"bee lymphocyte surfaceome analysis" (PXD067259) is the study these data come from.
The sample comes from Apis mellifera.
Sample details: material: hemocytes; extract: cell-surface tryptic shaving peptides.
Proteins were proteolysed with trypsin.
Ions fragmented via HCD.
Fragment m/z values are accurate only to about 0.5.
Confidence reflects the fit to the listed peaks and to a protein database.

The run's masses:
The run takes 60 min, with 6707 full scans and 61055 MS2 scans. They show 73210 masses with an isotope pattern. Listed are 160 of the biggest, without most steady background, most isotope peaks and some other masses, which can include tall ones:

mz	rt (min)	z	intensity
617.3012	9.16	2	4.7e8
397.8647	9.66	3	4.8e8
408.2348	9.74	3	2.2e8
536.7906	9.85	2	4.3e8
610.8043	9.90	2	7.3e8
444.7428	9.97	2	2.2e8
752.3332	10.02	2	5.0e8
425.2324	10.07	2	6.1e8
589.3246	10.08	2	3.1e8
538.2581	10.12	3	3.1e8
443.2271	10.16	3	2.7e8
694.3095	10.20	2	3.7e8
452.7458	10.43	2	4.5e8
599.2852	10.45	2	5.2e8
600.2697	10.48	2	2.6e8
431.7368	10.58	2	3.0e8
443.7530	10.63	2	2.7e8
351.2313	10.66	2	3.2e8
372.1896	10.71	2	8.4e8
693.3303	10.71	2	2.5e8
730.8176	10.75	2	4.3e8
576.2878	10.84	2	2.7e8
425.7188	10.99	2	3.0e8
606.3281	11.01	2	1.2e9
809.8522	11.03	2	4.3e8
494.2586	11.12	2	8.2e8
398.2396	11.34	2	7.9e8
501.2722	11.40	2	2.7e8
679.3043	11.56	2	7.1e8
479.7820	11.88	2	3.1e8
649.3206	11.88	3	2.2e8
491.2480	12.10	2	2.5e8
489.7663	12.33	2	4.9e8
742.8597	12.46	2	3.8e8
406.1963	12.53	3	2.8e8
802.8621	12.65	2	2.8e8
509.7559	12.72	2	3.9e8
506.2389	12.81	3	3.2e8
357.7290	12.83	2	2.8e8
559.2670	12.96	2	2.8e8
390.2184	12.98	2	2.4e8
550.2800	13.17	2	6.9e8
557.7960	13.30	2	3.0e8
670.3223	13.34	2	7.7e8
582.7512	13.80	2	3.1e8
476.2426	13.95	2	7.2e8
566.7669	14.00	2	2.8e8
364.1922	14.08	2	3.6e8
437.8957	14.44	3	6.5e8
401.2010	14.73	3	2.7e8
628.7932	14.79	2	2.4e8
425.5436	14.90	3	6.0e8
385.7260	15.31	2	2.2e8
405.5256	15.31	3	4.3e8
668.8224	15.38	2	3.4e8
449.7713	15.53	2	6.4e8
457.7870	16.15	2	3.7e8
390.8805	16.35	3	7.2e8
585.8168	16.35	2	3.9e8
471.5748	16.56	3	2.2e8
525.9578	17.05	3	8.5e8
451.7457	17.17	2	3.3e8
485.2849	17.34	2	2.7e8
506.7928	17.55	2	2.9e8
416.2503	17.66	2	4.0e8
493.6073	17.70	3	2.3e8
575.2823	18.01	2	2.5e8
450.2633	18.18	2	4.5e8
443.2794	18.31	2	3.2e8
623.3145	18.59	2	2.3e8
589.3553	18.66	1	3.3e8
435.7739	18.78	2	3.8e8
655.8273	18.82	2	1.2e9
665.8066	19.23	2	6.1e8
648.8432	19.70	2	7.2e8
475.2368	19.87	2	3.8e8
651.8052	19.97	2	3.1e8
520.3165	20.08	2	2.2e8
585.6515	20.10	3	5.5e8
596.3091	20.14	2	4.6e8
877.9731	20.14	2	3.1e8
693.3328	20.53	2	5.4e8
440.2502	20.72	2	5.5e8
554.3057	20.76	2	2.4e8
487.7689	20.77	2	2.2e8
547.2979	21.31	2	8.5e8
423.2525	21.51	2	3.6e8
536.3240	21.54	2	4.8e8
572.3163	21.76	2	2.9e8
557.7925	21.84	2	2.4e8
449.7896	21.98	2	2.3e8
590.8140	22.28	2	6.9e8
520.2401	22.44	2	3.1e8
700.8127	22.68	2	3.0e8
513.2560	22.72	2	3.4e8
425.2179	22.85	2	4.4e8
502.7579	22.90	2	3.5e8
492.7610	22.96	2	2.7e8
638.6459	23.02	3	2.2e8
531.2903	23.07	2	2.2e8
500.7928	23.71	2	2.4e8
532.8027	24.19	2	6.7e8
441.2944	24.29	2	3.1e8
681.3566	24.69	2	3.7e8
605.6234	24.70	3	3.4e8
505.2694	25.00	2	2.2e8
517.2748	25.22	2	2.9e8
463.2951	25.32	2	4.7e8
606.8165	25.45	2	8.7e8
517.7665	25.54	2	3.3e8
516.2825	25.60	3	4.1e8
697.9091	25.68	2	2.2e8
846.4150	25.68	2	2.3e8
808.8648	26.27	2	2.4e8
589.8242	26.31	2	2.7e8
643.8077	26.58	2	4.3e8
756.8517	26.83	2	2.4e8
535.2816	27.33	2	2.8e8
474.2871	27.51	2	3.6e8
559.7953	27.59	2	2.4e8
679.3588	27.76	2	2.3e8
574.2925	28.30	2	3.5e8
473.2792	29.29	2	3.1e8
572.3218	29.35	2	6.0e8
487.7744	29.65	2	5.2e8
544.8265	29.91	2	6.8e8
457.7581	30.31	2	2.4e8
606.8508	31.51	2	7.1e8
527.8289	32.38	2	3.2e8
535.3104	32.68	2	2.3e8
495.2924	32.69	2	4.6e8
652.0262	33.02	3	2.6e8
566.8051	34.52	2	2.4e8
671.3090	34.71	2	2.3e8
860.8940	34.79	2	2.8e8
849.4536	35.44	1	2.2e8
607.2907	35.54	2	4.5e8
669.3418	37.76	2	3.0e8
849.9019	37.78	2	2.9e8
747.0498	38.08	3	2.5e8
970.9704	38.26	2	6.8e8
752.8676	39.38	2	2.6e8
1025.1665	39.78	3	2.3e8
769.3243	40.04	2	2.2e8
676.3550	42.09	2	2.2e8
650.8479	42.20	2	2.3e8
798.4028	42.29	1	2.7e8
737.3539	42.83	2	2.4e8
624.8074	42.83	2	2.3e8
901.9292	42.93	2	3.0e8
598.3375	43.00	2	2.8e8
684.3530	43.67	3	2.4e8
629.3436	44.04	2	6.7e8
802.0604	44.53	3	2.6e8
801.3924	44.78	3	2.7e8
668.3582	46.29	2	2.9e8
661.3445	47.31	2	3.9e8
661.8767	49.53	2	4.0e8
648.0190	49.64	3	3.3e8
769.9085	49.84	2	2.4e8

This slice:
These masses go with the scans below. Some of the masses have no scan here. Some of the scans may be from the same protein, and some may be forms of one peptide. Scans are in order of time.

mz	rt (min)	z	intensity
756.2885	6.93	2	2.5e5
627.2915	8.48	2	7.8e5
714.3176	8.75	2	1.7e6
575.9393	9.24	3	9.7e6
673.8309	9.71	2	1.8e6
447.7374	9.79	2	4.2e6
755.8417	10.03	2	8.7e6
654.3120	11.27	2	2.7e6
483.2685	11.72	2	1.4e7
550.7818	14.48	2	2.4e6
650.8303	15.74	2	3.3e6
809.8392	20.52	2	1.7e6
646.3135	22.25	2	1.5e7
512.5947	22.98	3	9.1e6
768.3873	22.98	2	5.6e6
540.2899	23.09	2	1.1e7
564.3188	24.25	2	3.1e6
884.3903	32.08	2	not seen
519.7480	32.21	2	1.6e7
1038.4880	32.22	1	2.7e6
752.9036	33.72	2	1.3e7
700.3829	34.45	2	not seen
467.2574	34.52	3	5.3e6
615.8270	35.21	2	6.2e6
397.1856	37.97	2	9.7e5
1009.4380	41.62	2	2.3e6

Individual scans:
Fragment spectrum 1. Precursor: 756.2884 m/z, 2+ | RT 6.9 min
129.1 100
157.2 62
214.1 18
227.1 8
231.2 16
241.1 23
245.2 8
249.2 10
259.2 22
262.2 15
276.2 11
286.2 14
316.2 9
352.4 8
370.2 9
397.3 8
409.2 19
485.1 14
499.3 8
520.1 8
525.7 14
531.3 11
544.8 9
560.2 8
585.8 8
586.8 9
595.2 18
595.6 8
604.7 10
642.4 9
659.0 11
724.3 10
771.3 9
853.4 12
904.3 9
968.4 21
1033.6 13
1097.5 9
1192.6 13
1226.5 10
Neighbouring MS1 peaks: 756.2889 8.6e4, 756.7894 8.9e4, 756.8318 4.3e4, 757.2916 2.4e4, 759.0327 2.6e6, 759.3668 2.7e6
Candidate: GVEEEDEEGEM[+15.9949]KD (confidence 99%)
Marked peaks:
129.1: a2
157.2: b2
968.4: y8
409.2: y3
595.2: y5
262.2: y2
286.2: b3
853.4: y7
1226.5: y10
724.3: y6
1097.5: y9
245.2: y2-NH3
397.3: b4-H2O

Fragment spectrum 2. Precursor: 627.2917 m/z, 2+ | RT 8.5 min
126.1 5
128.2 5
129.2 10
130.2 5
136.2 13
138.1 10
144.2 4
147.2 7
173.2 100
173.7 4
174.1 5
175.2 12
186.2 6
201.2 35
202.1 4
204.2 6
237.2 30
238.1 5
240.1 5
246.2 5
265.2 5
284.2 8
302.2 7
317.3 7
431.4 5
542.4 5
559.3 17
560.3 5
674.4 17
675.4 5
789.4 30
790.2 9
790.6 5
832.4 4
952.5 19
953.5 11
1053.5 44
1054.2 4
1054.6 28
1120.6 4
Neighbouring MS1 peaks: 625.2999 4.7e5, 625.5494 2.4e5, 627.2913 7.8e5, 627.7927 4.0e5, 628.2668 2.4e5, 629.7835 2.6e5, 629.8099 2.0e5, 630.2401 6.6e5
Candidate: TVTYDDQNAAR (confidence 99%)
Marked peaks:
173.2: a2
1053.5: y9
201.2: b2
789.4: y7
952.5: y8
674.4: y6
559.3: y5
136.2: Y immonium
175.2: y1
953.5: y8 iso1
790.2: y7 iso1
284.2: b3-H2O
302.2: b3
317.3: y3
542.4: y5-NH3
675.4: y6 iso1
431.4: y4
560.3: y5 iso1
246.2: y2

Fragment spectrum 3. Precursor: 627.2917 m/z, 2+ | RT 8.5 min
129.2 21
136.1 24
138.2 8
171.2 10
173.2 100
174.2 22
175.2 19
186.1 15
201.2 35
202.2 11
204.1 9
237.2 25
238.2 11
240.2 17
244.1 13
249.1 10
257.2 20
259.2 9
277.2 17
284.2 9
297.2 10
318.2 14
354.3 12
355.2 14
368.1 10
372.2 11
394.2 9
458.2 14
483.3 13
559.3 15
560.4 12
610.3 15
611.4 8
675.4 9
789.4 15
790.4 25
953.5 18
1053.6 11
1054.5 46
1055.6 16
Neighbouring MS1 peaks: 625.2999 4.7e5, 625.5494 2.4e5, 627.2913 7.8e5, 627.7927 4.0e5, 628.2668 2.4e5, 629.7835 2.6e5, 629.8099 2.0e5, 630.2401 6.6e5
The same precursor as scan 2 and at about the same time. The peaks in common include that scan's b2, y5, y7 and y9.
Candidate: TVTYDDQNAAR (confidence 70%); none of these (confidence 30%)
Marked peaks:
173.2: a2
201.2: b2
136.1: Y immonium
789.4: y7
559.3: y5
1053.6: y9
284.2: b3-H2O

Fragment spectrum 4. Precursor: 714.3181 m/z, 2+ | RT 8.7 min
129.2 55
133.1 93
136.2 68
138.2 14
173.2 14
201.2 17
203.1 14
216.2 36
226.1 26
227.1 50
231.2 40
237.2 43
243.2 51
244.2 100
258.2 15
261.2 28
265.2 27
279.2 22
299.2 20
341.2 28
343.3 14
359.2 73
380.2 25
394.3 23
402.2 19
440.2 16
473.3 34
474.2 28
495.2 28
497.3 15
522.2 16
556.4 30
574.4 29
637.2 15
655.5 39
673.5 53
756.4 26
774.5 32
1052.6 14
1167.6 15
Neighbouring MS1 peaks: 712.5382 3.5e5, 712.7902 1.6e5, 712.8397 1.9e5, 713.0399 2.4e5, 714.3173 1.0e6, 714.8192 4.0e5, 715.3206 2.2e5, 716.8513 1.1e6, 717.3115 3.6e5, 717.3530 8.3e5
Candidate: SKGEATVTYDDQN (confidence 99%)
Marked peaks:
244.2: y2-NH3
133.1: y1
359.2: y3-NH3
136.2: Y immonium
673.5: b7
243.2: y2-H2O
655.5: b7-H2O
216.2: b2
473.3: b5
774.5: b8
556.4: b6-H2O
574.4: b6
261.2: y2
756.4: b8-H2O
402.2: b4
1167.6: b11
637.2: y5-NH3
1052.6: b10

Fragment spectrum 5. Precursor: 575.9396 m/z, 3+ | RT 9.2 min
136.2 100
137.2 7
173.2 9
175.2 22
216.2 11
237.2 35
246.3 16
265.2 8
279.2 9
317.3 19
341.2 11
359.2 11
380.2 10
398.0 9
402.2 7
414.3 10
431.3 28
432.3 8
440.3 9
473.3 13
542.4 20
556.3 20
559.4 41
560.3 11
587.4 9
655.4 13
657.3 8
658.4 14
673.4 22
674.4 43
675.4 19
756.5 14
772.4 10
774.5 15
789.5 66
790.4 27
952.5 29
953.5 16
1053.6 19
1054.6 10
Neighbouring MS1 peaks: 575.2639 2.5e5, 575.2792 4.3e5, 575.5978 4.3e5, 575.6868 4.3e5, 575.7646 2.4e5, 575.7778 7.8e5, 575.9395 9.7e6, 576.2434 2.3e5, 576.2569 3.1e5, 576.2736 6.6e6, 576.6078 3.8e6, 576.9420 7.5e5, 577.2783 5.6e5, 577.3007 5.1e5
Compared with scan 4, the neutral mass is about 298.18 Da heavier. Recurring here: scan 4's b2, b4, b5, b7 and b8. Shifted by that mass: that scan's y1 to 431.3 (y4 here), y2 to 559.4 (y5 here).
Candidate: SKGEATVTYDDQNAAR (confidence 99%)
Marked peaks:
136.2: Y immonium
789.5: y7
674.4: y6
559.4: y5
237.2: b5++
952.5: y8
431.3: y4
790.4: y7 iso1
673.4: b7
175.2: y1
542.4: y5-NH3
556.3: b6-H2O
1053.6: y9
675.4: y6 iso1
317.3: y3
953.5: y8 iso1
246.3: y2
774.5: b8
655.4: b7-H2O
473.3: b5
216.2: b2
560.3: y5 iso1
1054.6: y9 iso1
414.3: y4-NH3
772.4: y7-NH3
432.3: y4 iso1
657.3: y6-NH3
402.2: b4

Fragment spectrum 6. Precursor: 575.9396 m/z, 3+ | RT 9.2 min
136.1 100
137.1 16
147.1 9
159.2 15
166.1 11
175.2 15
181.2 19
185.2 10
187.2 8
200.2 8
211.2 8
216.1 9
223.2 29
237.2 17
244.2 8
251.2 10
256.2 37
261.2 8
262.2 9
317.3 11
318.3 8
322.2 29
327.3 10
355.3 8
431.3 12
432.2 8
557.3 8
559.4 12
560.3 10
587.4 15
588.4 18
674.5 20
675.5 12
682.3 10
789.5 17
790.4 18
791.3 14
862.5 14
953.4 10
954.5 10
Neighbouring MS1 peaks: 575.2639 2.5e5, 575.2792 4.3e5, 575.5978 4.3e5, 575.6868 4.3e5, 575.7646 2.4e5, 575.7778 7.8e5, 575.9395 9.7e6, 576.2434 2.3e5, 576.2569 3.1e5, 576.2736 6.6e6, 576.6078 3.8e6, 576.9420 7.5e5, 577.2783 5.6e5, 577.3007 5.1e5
Same precursor as scan 5 and at about the same time. Recurring here: scan 5's b2, b5++, y1, y3, y4, y5, y6 and y7.
Candidate: SKGEATVTYDDQNAAR (confidence 99%)
Marked peaks:
136.1: Y immonium
256.2: b3-NH3
674.5: y6
237.2: b5++
789.5: y7
175.2: y1
159.2: y3++
559.4: y5
431.3: y4
317.3: y3
216.1: b2
557.3: b6-NH3

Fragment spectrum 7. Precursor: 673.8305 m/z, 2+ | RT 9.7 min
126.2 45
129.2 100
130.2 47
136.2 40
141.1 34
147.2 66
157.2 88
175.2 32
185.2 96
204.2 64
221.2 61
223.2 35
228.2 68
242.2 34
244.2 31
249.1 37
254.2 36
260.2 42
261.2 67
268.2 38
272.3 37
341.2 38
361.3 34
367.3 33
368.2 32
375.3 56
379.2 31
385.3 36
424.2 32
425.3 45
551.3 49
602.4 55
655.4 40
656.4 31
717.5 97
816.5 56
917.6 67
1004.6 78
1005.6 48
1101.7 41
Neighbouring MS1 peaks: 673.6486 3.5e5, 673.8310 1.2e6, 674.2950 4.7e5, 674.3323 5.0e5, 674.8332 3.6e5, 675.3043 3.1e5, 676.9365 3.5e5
Candidate: ASSPSTVDNLNNK (confidence 99%)
Marked peaks:
129.2: y1-H2O
717.5: y6
1004.6: y9
228.2: b3-H2O
917.6: y8
261.2: y2
147.2: y1
375.3: y3
816.5: y7
602.4: y5
551.3: y10++
1005.6: y9 iso1
1101.7: y10
141.1: b2-H2O

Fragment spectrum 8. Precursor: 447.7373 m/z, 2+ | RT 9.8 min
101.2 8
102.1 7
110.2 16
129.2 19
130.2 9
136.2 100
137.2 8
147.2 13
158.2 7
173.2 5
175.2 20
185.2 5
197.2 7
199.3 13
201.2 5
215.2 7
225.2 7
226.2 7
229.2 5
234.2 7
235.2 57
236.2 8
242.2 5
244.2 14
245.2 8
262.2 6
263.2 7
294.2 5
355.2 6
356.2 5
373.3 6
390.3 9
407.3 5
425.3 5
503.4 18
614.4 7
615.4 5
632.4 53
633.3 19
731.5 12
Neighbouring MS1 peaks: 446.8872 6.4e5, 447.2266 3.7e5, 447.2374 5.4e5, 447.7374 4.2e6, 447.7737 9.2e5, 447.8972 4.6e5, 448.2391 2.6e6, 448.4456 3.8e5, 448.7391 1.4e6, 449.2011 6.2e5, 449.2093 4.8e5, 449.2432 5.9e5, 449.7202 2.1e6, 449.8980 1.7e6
Candidate: YVEIQSR (confidence 98%)
Marked peaks:
235.2: a2
632.4: y5
175.2: y1
503.4: y4
244.2: y2-H2O
731.5: y6
390.3: y3
614.4: y5-H2O
263.2: b2
158.2: y1-NH3
373.3: y3-NH3
262.2: y2

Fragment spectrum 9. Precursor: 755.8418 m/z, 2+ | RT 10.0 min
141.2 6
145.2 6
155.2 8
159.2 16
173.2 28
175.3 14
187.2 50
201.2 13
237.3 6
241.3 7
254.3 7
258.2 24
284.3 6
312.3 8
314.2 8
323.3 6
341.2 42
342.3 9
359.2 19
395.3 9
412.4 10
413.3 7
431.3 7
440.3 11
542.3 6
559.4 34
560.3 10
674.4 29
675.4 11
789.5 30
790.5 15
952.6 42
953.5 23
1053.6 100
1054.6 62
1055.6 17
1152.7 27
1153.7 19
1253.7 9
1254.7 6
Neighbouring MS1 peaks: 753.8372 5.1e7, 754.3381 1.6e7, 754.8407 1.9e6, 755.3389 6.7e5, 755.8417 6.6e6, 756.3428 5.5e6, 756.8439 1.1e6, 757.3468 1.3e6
Against scan 5, this peptide measures about 215.13 Da lighter. Recurring here: scan 5's y1, y4, y6, y7, y8 and y9. Moved by the same mass: scan 5's b4 to 187.2 (b2 here), b5 to 258.2 (b3 here).
Candidate: GEATVTYDDQNAAR (confidence 99%)
Marked peaks:
1053.6: y9
1054.6: y9 iso1
187.2: b2
952.6: y8
341.2: b4-H2O
559.4: y5 or b6
789.5: y7
674.4: y6
1152.7: y10
258.2: b3
953.5: y8 iso1
1153.7: y10 iso1
359.2: b4
159.2: a2
790.5: y7 iso1
175.3: y1
440.3: b5-H2O
675.4: y6 iso1
395.3: y7++
1253.7: y11
431.3: y4
241.3: b3-NH3
1254.7: y11 iso1

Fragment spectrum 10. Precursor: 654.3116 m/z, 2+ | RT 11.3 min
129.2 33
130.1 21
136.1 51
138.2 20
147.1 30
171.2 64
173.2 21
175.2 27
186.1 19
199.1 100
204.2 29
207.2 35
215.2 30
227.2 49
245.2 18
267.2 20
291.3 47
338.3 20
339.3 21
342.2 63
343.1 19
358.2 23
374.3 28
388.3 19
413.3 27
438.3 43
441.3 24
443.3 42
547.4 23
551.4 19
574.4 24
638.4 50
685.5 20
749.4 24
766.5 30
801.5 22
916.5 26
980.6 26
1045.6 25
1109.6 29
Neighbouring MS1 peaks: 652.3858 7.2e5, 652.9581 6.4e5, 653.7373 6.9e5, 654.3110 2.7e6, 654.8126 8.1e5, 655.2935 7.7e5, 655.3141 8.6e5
Candidate: TPEDVQSIM[+15.9949]SGK (confidence 99%)
Marked peaks:
199.1: b2
171.2: a2
638.4: y6
291.3: y3
438.3: y4
443.3: b4
129.2: y1-H2O
147.1: y1
766.5: y7
1109.6: y10
204.2: y2
980.6: y9
749.4: y7-NH3
551.4: y5
186.1: y2-H2O

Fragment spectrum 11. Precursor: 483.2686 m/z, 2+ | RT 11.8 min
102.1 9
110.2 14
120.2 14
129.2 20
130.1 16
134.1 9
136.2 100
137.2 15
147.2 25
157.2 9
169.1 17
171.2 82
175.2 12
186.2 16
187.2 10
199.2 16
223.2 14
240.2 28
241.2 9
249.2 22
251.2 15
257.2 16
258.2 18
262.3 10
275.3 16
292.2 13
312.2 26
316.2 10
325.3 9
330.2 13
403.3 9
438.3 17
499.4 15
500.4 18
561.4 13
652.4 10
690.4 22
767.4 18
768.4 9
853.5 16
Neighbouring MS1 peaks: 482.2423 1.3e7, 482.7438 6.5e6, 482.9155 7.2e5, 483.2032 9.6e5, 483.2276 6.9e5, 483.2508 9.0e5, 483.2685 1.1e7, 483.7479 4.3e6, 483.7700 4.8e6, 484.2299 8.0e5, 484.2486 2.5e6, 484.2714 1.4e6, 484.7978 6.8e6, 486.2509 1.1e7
Candidate: VVDTLYQK (confidence 90%)
Marked peaks:
136.2: Y immonium
171.2: a2
147.2: y1
129.2: y1-H2O
258.2: y2-NH3
767.4: y6
438.3: y3
199.2: b2
275.3: y2
257.2: y2-H2O
652.4: y5
768.4: y6 iso1

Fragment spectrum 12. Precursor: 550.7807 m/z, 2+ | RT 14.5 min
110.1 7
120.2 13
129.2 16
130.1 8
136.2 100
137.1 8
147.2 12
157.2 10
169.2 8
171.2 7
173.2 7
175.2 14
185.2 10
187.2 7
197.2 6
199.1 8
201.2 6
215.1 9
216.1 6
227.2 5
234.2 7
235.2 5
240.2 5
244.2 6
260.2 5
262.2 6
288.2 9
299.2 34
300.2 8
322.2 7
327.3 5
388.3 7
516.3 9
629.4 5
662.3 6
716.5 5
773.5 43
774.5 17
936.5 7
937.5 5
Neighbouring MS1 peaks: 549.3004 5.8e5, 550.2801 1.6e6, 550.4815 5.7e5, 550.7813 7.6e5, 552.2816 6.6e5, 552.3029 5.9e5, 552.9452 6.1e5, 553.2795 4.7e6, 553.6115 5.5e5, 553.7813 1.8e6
Candidate: no reliable match

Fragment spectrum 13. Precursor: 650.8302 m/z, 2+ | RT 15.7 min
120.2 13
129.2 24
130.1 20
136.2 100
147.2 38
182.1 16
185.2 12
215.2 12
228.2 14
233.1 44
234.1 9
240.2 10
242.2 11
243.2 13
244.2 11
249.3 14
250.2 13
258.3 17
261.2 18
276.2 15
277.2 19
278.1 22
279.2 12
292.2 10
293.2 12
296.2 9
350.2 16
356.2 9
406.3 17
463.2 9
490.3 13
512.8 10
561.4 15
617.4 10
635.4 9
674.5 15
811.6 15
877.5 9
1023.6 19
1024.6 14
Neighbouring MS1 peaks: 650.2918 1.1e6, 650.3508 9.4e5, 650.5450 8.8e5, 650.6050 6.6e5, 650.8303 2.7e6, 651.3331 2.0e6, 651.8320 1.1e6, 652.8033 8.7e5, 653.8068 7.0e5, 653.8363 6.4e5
Candidate: YNPDHLATLEK (confidence 99%)
Marked peaks:
147.2: y1
129.2: y1-H2O
278.1: b2
1023.6: y9
261.2: b2-NH3
258.3: y2-H2O
406.3: y7++ or b7++
561.4: y5
811.6: y7
674.5: y6
276.2: y2
1024.6: y9 iso1
490.3: y4 or b4

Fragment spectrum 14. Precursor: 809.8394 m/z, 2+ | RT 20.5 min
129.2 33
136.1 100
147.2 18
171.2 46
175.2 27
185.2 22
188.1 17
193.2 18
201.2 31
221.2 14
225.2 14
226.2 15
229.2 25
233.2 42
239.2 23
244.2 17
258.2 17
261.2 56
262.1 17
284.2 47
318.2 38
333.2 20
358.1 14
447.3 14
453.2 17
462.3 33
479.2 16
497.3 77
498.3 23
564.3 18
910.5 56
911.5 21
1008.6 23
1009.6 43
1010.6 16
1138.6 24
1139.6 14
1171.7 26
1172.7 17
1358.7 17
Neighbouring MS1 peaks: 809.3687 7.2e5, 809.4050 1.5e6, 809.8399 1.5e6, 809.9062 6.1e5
Candidate: MEGYEVTTMDEASR (confidence 99%)
Marked peaks:
136.1: Y immonium
910.5: y8
261.2: b2
1009.6: y9
233.2: a2
318.2: b3
462.3: y4
175.2: y1
1138.6: y10
911.5: b8
333.2: y3
1358.7: y12
244.2: y2-H2O or b2-NH3
453.2: a4
1010.6: y9 iso1
1139.6: y10 iso1

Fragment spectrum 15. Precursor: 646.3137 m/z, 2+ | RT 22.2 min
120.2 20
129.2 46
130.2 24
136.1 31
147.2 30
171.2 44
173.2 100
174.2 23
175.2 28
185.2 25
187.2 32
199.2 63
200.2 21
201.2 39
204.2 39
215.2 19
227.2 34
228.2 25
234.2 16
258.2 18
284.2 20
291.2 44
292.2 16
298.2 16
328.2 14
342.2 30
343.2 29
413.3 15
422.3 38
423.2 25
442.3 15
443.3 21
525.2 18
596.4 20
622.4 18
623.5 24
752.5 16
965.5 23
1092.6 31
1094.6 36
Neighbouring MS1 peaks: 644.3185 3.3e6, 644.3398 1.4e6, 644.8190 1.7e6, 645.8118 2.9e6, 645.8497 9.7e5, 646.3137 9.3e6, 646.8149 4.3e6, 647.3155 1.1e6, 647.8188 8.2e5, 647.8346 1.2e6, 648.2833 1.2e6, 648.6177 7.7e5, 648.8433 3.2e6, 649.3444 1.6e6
Relative to scan 10, this peptide measures about 16.00 Da lighter. The peaks in common include that scan's b2, b4, y1, y2 and y3. Moved by the same mass: that scan's y4 to 422.3, y6 to 622.4.
Candidate: TPEDVQSIMSGK (confidence 99%)
Marked peaks:
199.2: b2
129.2: y1-H2O
291.2: y3
171.2: a2
204.2: y2
422.3: y4
147.2: y1
443.3: b4
622.4: y6
328.2: b3

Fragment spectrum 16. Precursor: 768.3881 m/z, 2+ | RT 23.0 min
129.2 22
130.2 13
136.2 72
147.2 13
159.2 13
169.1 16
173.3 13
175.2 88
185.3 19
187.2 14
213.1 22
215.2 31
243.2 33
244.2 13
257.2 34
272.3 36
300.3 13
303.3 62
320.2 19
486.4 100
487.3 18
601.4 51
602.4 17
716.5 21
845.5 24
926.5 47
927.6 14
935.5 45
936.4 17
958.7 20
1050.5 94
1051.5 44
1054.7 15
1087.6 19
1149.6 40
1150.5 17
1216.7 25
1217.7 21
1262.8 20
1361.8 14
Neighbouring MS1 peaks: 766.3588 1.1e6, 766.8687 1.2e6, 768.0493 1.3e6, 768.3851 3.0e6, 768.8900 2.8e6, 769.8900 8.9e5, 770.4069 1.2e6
Candidate: YREELEDDVIVR (confidence 99%)
Marked peaks:
486.4: y4
1050.5: b8
175.2: y1
303.3: b2-NH3
601.4: y5
935.5: b7
1051.5: b8 iso1
1149.6: b9
257.2: y2-NH3
1216.7: y10
845.5: y7
716.5: y6
1217.7: y10 iso1
1262.8: b10
958.7: y8
320.2: b2
1087.6: y9
487.3: y4 iso1
936.4: b7 iso1
1150.5: b9 iso1
602.4: y5 iso1
1361.8: b11

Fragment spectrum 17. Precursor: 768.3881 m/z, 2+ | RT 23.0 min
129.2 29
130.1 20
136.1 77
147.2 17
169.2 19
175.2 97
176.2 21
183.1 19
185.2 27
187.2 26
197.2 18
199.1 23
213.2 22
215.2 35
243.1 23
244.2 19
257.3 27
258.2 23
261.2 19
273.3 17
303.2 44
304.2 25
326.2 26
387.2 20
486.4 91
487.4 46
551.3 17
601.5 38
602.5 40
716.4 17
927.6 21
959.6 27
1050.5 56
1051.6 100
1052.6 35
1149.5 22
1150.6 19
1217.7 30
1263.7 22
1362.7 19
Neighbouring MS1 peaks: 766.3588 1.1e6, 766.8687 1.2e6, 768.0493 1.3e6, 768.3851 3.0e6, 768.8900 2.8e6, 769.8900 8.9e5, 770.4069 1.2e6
The same precursor as scan 16 and at about the same time. Recurring here: that scan's b8, b9, y1, y4, y5 and y6.
Candidate: YREELEDDVIVR (confidence 90%)
Marked peaks:
175.2: y1
486.4: y4
1050.5: b8
303.2: b2-NH3
601.5: y5
257.3: y2-NH3
1149.5: b9
387.2: y3
1150.6: b9 iso1
716.4: y6

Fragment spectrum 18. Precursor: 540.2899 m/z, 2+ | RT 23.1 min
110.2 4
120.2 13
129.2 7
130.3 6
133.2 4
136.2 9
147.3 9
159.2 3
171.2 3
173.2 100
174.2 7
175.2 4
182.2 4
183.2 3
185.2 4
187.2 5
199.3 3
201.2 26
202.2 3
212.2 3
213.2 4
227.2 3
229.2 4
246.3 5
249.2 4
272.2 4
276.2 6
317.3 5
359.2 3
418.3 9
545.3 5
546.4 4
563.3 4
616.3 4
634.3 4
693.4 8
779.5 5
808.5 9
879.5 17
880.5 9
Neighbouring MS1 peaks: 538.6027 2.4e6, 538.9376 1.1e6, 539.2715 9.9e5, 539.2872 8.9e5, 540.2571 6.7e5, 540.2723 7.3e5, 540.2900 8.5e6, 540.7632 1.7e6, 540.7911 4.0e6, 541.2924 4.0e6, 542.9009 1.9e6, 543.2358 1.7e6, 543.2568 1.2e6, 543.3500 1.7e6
Candidate: SLADFQTAVK (confidence 99%)
Marked peaks:
173.2: a2
201.2: b2
879.5: y8
120.2: F immonium
880.5: y8 iso1
808.5: y7
418.3: y4
147.3: y1
693.4: y6
129.2: y1-H2O
317.3: y3
246.3: y2
229.2: y2-NH3
272.2: b3
359.2: a4

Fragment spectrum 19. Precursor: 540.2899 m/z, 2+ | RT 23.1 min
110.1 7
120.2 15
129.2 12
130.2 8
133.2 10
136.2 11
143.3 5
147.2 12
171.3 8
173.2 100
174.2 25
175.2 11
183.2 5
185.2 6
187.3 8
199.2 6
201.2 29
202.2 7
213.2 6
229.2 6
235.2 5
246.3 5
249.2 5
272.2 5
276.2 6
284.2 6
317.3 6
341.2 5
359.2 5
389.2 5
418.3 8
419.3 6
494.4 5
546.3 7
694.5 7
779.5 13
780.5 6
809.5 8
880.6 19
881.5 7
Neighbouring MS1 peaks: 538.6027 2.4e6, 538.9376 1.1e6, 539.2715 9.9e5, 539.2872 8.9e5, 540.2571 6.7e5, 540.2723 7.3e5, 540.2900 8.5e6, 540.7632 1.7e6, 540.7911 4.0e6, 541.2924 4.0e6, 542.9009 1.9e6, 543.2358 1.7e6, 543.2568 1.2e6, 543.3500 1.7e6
Same precursor as scan 18 and at about the same time. The peaks in common include scan 18's b2, b3, y1, y2, y3 and y4.
Candidate: SLADFQTAVK (confidence 99%)
Marked peaks:
173.2: a2
201.2: b2
120.2: F immonium
129.2: y1-H2O
147.2: y1
418.3: y4
546.3: y5
317.3: y3
229.2: y2-NH3
272.2: b3
183.2: b2-H2O
246.3: y2
359.2: a4

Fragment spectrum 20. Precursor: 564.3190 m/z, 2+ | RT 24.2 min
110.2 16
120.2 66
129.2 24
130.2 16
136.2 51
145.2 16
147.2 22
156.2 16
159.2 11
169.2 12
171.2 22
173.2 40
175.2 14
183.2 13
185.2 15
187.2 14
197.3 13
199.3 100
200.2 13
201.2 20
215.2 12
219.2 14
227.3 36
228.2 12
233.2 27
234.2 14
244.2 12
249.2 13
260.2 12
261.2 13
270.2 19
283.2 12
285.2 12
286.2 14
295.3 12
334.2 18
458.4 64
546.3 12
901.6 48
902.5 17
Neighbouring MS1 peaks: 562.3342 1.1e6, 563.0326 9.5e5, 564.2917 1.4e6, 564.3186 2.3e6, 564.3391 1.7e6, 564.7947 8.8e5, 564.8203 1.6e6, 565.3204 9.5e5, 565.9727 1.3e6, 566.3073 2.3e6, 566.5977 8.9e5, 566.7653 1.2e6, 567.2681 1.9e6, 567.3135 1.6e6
Candidate: LLGGVDDPTLK (confidence 80%); none of these (confidence 20%)
Marked peaks:
199.3: a2
458.4: y4
901.6: y9
227.3: b2
129.2: y1-H2O
147.2: y1
902.5: y9 iso1
260.2: y2

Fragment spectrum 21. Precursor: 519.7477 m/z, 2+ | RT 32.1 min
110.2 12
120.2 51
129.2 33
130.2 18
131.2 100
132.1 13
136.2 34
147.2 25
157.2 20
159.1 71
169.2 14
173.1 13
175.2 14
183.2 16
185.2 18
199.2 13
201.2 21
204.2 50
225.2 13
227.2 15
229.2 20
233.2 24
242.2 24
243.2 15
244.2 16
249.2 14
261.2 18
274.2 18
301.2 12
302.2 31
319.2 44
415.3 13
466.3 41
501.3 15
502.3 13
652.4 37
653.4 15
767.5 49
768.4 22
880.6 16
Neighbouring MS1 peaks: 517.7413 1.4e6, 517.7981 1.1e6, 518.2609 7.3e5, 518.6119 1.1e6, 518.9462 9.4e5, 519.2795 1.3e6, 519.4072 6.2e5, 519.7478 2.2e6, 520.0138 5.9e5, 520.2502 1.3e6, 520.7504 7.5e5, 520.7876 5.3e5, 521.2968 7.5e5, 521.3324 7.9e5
Candidate: SAIDWFDGK (confidence 99%)
Marked peaks:
131.2: a2
120.2: F immonium
204.2: y2
767.5: y6
319.2: y3
466.3: y4
652.4: y5
129.2: y1-H2O
302.2: y3-NH3
147.2: y1
768.4: y6 iso1
880.6: y7
244.2: a3
653.4: y5 iso1
301.2: y3-H2O

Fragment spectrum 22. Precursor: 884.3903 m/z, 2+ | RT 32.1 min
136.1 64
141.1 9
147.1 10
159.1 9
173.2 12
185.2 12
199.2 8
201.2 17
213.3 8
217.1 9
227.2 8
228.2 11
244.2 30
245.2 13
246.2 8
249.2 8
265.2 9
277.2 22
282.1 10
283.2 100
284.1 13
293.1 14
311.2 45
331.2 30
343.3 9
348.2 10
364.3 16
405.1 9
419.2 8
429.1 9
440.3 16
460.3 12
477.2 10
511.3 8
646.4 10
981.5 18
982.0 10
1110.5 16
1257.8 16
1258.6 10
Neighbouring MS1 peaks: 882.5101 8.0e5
Candidate: FYEAFEGYDSVESPK (confidence 99%)
Marked peaks:
283.2: a2
136.1: Y immonium
311.2: b2
331.2: y3
244.2: y2
981.5: y9
440.3: b3
1110.5: y10
1257.8: y11
293.1: b2-H2O
460.3: y4
147.1: y1
646.4: y6
227.2: y2-NH3
511.3: b4

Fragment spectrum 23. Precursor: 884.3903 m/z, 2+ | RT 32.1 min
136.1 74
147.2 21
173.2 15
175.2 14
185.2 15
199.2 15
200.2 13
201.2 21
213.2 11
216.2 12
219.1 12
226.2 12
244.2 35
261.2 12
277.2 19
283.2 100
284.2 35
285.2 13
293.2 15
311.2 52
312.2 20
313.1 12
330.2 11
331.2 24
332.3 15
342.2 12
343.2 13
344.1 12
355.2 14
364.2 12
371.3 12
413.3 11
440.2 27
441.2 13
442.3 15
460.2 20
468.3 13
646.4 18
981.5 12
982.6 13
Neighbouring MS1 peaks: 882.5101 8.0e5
Same precursor as scan 22 and at about the same time. The peaks in common include scan 22's b2, b3, y1, y2, y3, y4, y6 and y9.
Candidate: FYEAFEGYDSVESPK (confidence 99%)
Marked peaks:
283.2: a2
136.1: Y immonium
311.2: b2
244.2: y2
440.2: b3
331.2: y3
147.2: y1
460.2: y4
646.4: y6
442.3: y4-H2O
293.2: b2-H2O
981.5: y9
226.2: y2-H2O

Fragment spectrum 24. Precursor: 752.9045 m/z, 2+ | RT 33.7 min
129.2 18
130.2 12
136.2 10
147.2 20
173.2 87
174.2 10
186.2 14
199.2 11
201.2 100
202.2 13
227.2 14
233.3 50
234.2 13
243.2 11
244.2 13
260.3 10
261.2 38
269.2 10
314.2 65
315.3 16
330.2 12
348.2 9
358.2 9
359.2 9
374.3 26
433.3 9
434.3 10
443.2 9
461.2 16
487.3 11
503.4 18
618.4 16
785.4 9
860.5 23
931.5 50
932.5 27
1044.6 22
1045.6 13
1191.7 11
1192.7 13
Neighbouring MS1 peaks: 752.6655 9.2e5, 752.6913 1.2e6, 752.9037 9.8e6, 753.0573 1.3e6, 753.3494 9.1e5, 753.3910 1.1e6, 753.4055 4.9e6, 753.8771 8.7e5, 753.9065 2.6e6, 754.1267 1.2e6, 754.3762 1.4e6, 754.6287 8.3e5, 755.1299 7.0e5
Candidate: SIIFIANQDENIK (confidence 98%)
Marked peaks:
201.2: b2
173.2: a2
314.2: b3
931.5: y8
932.5: y8 iso1
374.3: y3
860.5: y7
1044.6: y9
147.2: y1
503.4: y4
129.2: y1-H2O
618.4: y5
461.2: b4
1045.6: y9 iso1
1191.7: y10
243.2: y2-NH3
260.3: y2
443.2: b4-H2O
433.3: a4

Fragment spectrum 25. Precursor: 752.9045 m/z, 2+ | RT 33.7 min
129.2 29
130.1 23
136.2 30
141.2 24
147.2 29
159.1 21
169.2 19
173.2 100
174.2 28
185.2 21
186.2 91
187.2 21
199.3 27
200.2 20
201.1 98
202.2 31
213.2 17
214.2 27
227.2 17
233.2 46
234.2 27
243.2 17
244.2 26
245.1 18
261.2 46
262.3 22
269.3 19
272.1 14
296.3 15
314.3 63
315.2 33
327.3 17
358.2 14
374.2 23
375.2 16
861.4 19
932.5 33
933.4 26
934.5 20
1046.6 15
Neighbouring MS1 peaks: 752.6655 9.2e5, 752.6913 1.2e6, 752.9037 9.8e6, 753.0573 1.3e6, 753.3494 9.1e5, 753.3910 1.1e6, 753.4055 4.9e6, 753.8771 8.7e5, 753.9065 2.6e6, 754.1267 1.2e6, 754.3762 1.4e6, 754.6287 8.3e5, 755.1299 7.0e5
Same precursor as scan 24 and at about the same time. Recurring here: scan 24's b2, b3, y1 and y3.
Candidate: SIIFIANQDENIK (confidence 85%); none of these (confidence 15%)
Marked peaks:
173.2: a2
201.1: b2
314.3: b3
129.2: y1-H2O
147.2: y1
374.2: y3
243.2: y2-NH3
296.3: b3-H2O

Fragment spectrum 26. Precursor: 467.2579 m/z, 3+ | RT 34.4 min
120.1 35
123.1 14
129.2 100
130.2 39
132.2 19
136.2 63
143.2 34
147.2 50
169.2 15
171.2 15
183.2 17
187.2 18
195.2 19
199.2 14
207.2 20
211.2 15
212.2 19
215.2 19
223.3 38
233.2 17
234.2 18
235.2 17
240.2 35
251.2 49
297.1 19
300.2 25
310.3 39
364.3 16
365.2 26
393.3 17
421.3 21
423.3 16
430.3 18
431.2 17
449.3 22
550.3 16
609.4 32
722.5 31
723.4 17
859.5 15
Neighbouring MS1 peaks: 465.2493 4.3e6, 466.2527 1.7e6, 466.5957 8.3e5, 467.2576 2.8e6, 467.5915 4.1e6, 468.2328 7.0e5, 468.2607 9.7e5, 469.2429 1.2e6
Candidate: EQGILHLGELYK (confidence 95%)
Marked peaks:
129.2: y1-H2O
136.2: Y immonium
147.2: y1
310.3: y2
240.2: b2-H2O
609.4: y5
722.5: y6
212.2: y3++
297.1: b3-H2O
430.3: y7++
723.4: y6 iso1
423.3: y3
859.5: y7

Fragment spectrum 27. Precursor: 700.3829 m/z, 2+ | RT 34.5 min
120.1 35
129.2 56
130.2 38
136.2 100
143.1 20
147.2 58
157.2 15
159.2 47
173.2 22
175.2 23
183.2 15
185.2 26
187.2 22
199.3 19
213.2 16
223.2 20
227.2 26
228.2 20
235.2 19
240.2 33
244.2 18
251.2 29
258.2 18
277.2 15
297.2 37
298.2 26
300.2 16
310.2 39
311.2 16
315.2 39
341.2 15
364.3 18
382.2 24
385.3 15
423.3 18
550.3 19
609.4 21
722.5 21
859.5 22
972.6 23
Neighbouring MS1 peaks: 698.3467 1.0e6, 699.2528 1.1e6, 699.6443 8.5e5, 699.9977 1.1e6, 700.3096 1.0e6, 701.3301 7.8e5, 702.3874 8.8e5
The same neutral mass as scan 26, in a different charge state and at about the same time. Shared peaks include that scan's y1, y2, y3, y5, y6 and y7.
Candidate: EQGILHLGELYK (confidence 99%)
Marked peaks:
136.2: Y immonium
147.2: y1
129.2: y1-H2O
315.2: b3
310.2: y2
297.2: b3-H2O
240.2: b2-H2O
972.6: y8
859.5: y7
609.4: y5
722.5: y6
423.3: y3
258.2: b2

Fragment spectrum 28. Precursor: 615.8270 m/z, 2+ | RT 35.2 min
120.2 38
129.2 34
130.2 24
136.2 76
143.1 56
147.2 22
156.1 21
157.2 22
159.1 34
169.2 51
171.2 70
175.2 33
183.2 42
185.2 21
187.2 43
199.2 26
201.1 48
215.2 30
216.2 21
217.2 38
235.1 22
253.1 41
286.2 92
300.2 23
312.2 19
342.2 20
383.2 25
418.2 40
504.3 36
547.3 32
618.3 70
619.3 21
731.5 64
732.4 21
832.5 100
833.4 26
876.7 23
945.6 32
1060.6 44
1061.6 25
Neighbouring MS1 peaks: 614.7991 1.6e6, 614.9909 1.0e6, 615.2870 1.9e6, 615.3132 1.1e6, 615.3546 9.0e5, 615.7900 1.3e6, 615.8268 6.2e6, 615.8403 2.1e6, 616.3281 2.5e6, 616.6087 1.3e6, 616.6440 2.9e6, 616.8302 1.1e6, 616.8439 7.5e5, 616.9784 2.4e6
Candidate: VADLTLAEWGR (confidence 99%)
Marked peaks:
832.5: y7
286.2: b3
171.2: b2
618.3: y5
731.5: y6
143.1: a2
1060.6: y9
418.2: y3
159.1: W immonium
175.2: y1
945.6: y8
547.3: y4
833.4: y7 iso1
1061.6: y9 iso1
157.2: y1-H2O
732.4: y6 iso1
619.3: y5 iso1

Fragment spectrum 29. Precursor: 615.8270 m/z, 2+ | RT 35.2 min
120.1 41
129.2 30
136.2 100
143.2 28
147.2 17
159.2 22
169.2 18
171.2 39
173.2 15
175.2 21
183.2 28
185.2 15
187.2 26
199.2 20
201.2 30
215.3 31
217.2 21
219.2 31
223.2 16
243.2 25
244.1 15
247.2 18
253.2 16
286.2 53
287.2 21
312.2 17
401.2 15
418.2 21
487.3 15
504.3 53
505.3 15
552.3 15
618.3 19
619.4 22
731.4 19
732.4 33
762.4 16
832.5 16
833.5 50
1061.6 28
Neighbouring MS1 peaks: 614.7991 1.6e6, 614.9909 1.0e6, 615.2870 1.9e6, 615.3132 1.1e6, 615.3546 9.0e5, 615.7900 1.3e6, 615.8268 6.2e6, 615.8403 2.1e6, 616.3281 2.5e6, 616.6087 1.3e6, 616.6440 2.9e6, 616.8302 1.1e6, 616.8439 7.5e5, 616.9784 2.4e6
Same precursor as scan 28 and at about the same time. Shared peaks include that scan's b2, b3, y1, y3, y5, y6 and y7.
Candidate: VADLTLAEWGR (confidence 99%)
Marked peaks:
286.2: b3
171.2: b2
143.2: a2
159.2: W immonium
175.2: y1
418.2: y3
731.4: y6
618.3: y5
832.5: y7
401.2: y3-NH3

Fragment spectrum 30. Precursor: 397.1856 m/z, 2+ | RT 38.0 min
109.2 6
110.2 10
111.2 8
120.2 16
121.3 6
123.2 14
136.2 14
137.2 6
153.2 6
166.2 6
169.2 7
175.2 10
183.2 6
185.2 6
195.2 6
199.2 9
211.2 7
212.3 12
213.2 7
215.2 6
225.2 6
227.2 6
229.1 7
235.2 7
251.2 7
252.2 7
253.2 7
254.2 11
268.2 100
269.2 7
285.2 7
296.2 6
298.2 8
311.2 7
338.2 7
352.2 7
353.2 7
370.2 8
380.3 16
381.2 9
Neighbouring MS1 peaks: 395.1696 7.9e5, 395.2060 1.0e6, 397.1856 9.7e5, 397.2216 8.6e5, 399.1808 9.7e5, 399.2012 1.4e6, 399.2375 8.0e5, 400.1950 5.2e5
Candidate: no reliable match

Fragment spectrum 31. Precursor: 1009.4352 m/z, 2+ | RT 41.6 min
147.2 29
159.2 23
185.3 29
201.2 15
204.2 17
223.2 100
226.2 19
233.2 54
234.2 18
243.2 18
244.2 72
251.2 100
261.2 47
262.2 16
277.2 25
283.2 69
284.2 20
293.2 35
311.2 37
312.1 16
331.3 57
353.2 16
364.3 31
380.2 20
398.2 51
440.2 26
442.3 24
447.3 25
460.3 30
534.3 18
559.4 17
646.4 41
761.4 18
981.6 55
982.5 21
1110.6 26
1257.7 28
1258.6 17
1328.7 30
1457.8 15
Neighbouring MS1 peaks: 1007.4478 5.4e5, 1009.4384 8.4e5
Against scan 22, this peptide measures about 250.09 Da heavier. The peaks in common include scan 22's y1, y2, y3, y4, y6, y9, y10 and y11.
Candidate: SYFYEAFEGYDSVESPK (confidence 99%)
Marked peaks:
223.2: a2
251.2: b2
244.2: y2
331.3: y3
981.6: y9
233.2: b2-H2O
398.2: b3
646.4: y6
1328.7: y12
460.3: y4
147.2: y1
1257.7: y11
1110.6: y10
442.3: y4-H2O
982.5: y9 iso1
380.2: b3-H2O
226.2: y2-H2O
761.4: b6 or y7
1258.6: y11 iso1
559.4: y5
1457.8: y13

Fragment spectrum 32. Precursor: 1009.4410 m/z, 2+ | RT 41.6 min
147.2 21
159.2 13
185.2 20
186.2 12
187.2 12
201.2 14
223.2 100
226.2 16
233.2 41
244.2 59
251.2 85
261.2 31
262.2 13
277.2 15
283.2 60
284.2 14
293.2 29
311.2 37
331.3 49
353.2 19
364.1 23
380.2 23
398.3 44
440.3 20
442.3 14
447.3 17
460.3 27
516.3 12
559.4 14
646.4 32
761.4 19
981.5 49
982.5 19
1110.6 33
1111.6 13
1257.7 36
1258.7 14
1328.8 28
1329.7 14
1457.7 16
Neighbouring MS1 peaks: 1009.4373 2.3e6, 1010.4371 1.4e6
The same precursor as scan 31 and at about the same time. The peaks in common include that scan's y4, y5, y6, y9, y10, y11, y12 and y13.
Candidate: SYFYEAFEGYDSVESPK (confidence 99%)
Marked peaks:
223.2: a2
251.2: b2
244.2: y2
331.3: y3
981.5: y9
398.3: b3
233.2: b2-H2O
1257.7: y11
1110.6: y10
646.4: y6
1328.8: y12
460.3: y4
380.2: b3-H2O
147.2: y1
982.5: y9 iso1
761.4: b6 or y7
226.2: y2-H2O
1457.7: y13
559.4: y5
1258.7: y11 iso1
442.3: y4-H2O
1329.7: y12 iso1
1111.6: y10 iso1

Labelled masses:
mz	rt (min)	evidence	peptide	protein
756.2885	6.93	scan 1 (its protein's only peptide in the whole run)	GVEEEDEEGEM[+15.9949]KD	Sm protein F (A0A7M7LN27) (rests on one peptide)
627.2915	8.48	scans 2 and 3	TVTYDDQNAAR	RNA-binding protein cabeza isoform X1 (A0A7M7LNX2)
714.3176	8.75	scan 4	SKGEATVTYDDQN	RNA-binding protein cabeza isoform X1 (A0A7M7LNX2)
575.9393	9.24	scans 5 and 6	SKGEATVTYDDQNAAR	RNA-binding protein cabeza isoform X1 (A0A7M7LNX2)
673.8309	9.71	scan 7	ASSPSTVDNLNNK	Pleckstrin homology domain-containing family F member 2 (A0A7M7MTN6)
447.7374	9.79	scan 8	YVEIQSR	Eukaryotic translation initiation factor 3 subunit K (A0A7M7LKB0)
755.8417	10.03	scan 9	GEATVTYDDQNAAR	RNA-binding protein cabeza isoform X1 (A0A7M7LNX2)
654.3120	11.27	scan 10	TPEDVQSIM[+15.9949]SGK	26S proteasome non-ATPase regulatory subunit 11 (A0A7M7GJD5)
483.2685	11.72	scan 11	VVDTLYQK	26S proteasome non-ATPase regulatory subunit 11 (A0A7M7GJD5)
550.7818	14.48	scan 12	unknown	-
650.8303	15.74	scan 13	YNPDHLATLEK	Eukaryotic translation initiation factor 3 subunit K (A0A7M7LKB0)
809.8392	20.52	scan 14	MEGYEVTTMDEASR	Adenosylhomocysteinase (A0A7M7TER2)
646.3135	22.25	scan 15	TPEDVQSIMSGK	26S proteasome non-ATPase regulatory subunit 11 (A0A7M7GJD5)
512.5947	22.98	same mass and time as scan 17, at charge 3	YREELEDDVIVR	26S proteasome non-ATPase regulatory subunit 11 (A0A7M7GJD5)
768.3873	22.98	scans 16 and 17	YREELEDDVIVR	26S proteasome non-ATPase regulatory subunit 11 (A0A7M7GJD5)
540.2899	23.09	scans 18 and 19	SLADFQTAVK	26S proteasome non-ATPase regulatory subunit 11 (A0A7M7GJD5)
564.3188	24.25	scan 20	LLGGVDDPTLK (uncertain)	Eukaryotic translation initiation factor 3 subunit K (A0A7M7LKB0), if the peptide is right
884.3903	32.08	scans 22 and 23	FYEAFEGYDSVESPK	26S proteasome non-ATPase regulatory subunit 11 (A0A7M7GJD5)
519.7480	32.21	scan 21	SAIDWFDGK	RNA-binding protein cabeza isoform X1 (A0A7M7LNX2)
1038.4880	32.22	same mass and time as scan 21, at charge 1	SAIDWFDGK	RNA-binding protein cabeza isoform X1 (A0A7M7LNX2)
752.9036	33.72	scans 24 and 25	SIIFIANQDENIK	Eukaryotic translation initiation factor 3 subunit K (A0A7M7LKB0)
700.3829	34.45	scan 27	EQGILHLGELYK	26S proteasome non-ATPase regulatory subunit 11 (A0A7M7GJD5)
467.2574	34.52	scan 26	EQGILHLGELYK	26S proteasome non-ATPase regulatory subunit 11 (A0A7M7GJD5)
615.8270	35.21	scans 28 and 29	VADLTLAEWGR	Adenosylhomocysteinase (A0A7M7TER2)
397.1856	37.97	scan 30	unknown	-
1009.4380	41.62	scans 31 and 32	SYFYEAFEGYDSVESPK	26S proteasome non-ATPase regulatory subunit 11 (A0A7M7GJD5)

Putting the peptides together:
- Scans 2, 4, 5, 6, 9 and 21: 5 peptides of RNA-binding protein cabeza isoform X1 (LOC552303, A0A7M7LNX2). These scans cover residues 224-248 of its 415 residues. Scan 3 may belong here too.
- Scans 8, 13, 24 and 25: 3 peptides of Eukaryotic translation initiation factor 3 subunit K (551960, A0A7M7LKB0). These scans cover residues 19-36 and 183-195 of its 216 residues. Scan 20 may belong here too.
- Scans 10, 11, 15, 16, 17, 18, 19, 22, 23, 26, 27, 31 and 32: 7 peptides of 26S proteasome non-ATPase regulatory subunit 11 (408397, A0A7M7GJD5). These scans cover residues 48-59, 231-247, 264-275, 299-308, 310-321 and 411-418 of its 423 residues.
- Scans 14, 28 and 29: 2 peptides of Adenosylhomocysteinase (408368, A0A7M7TER2). These scans cover residues 9-19 and 255-268 of its 433 residues.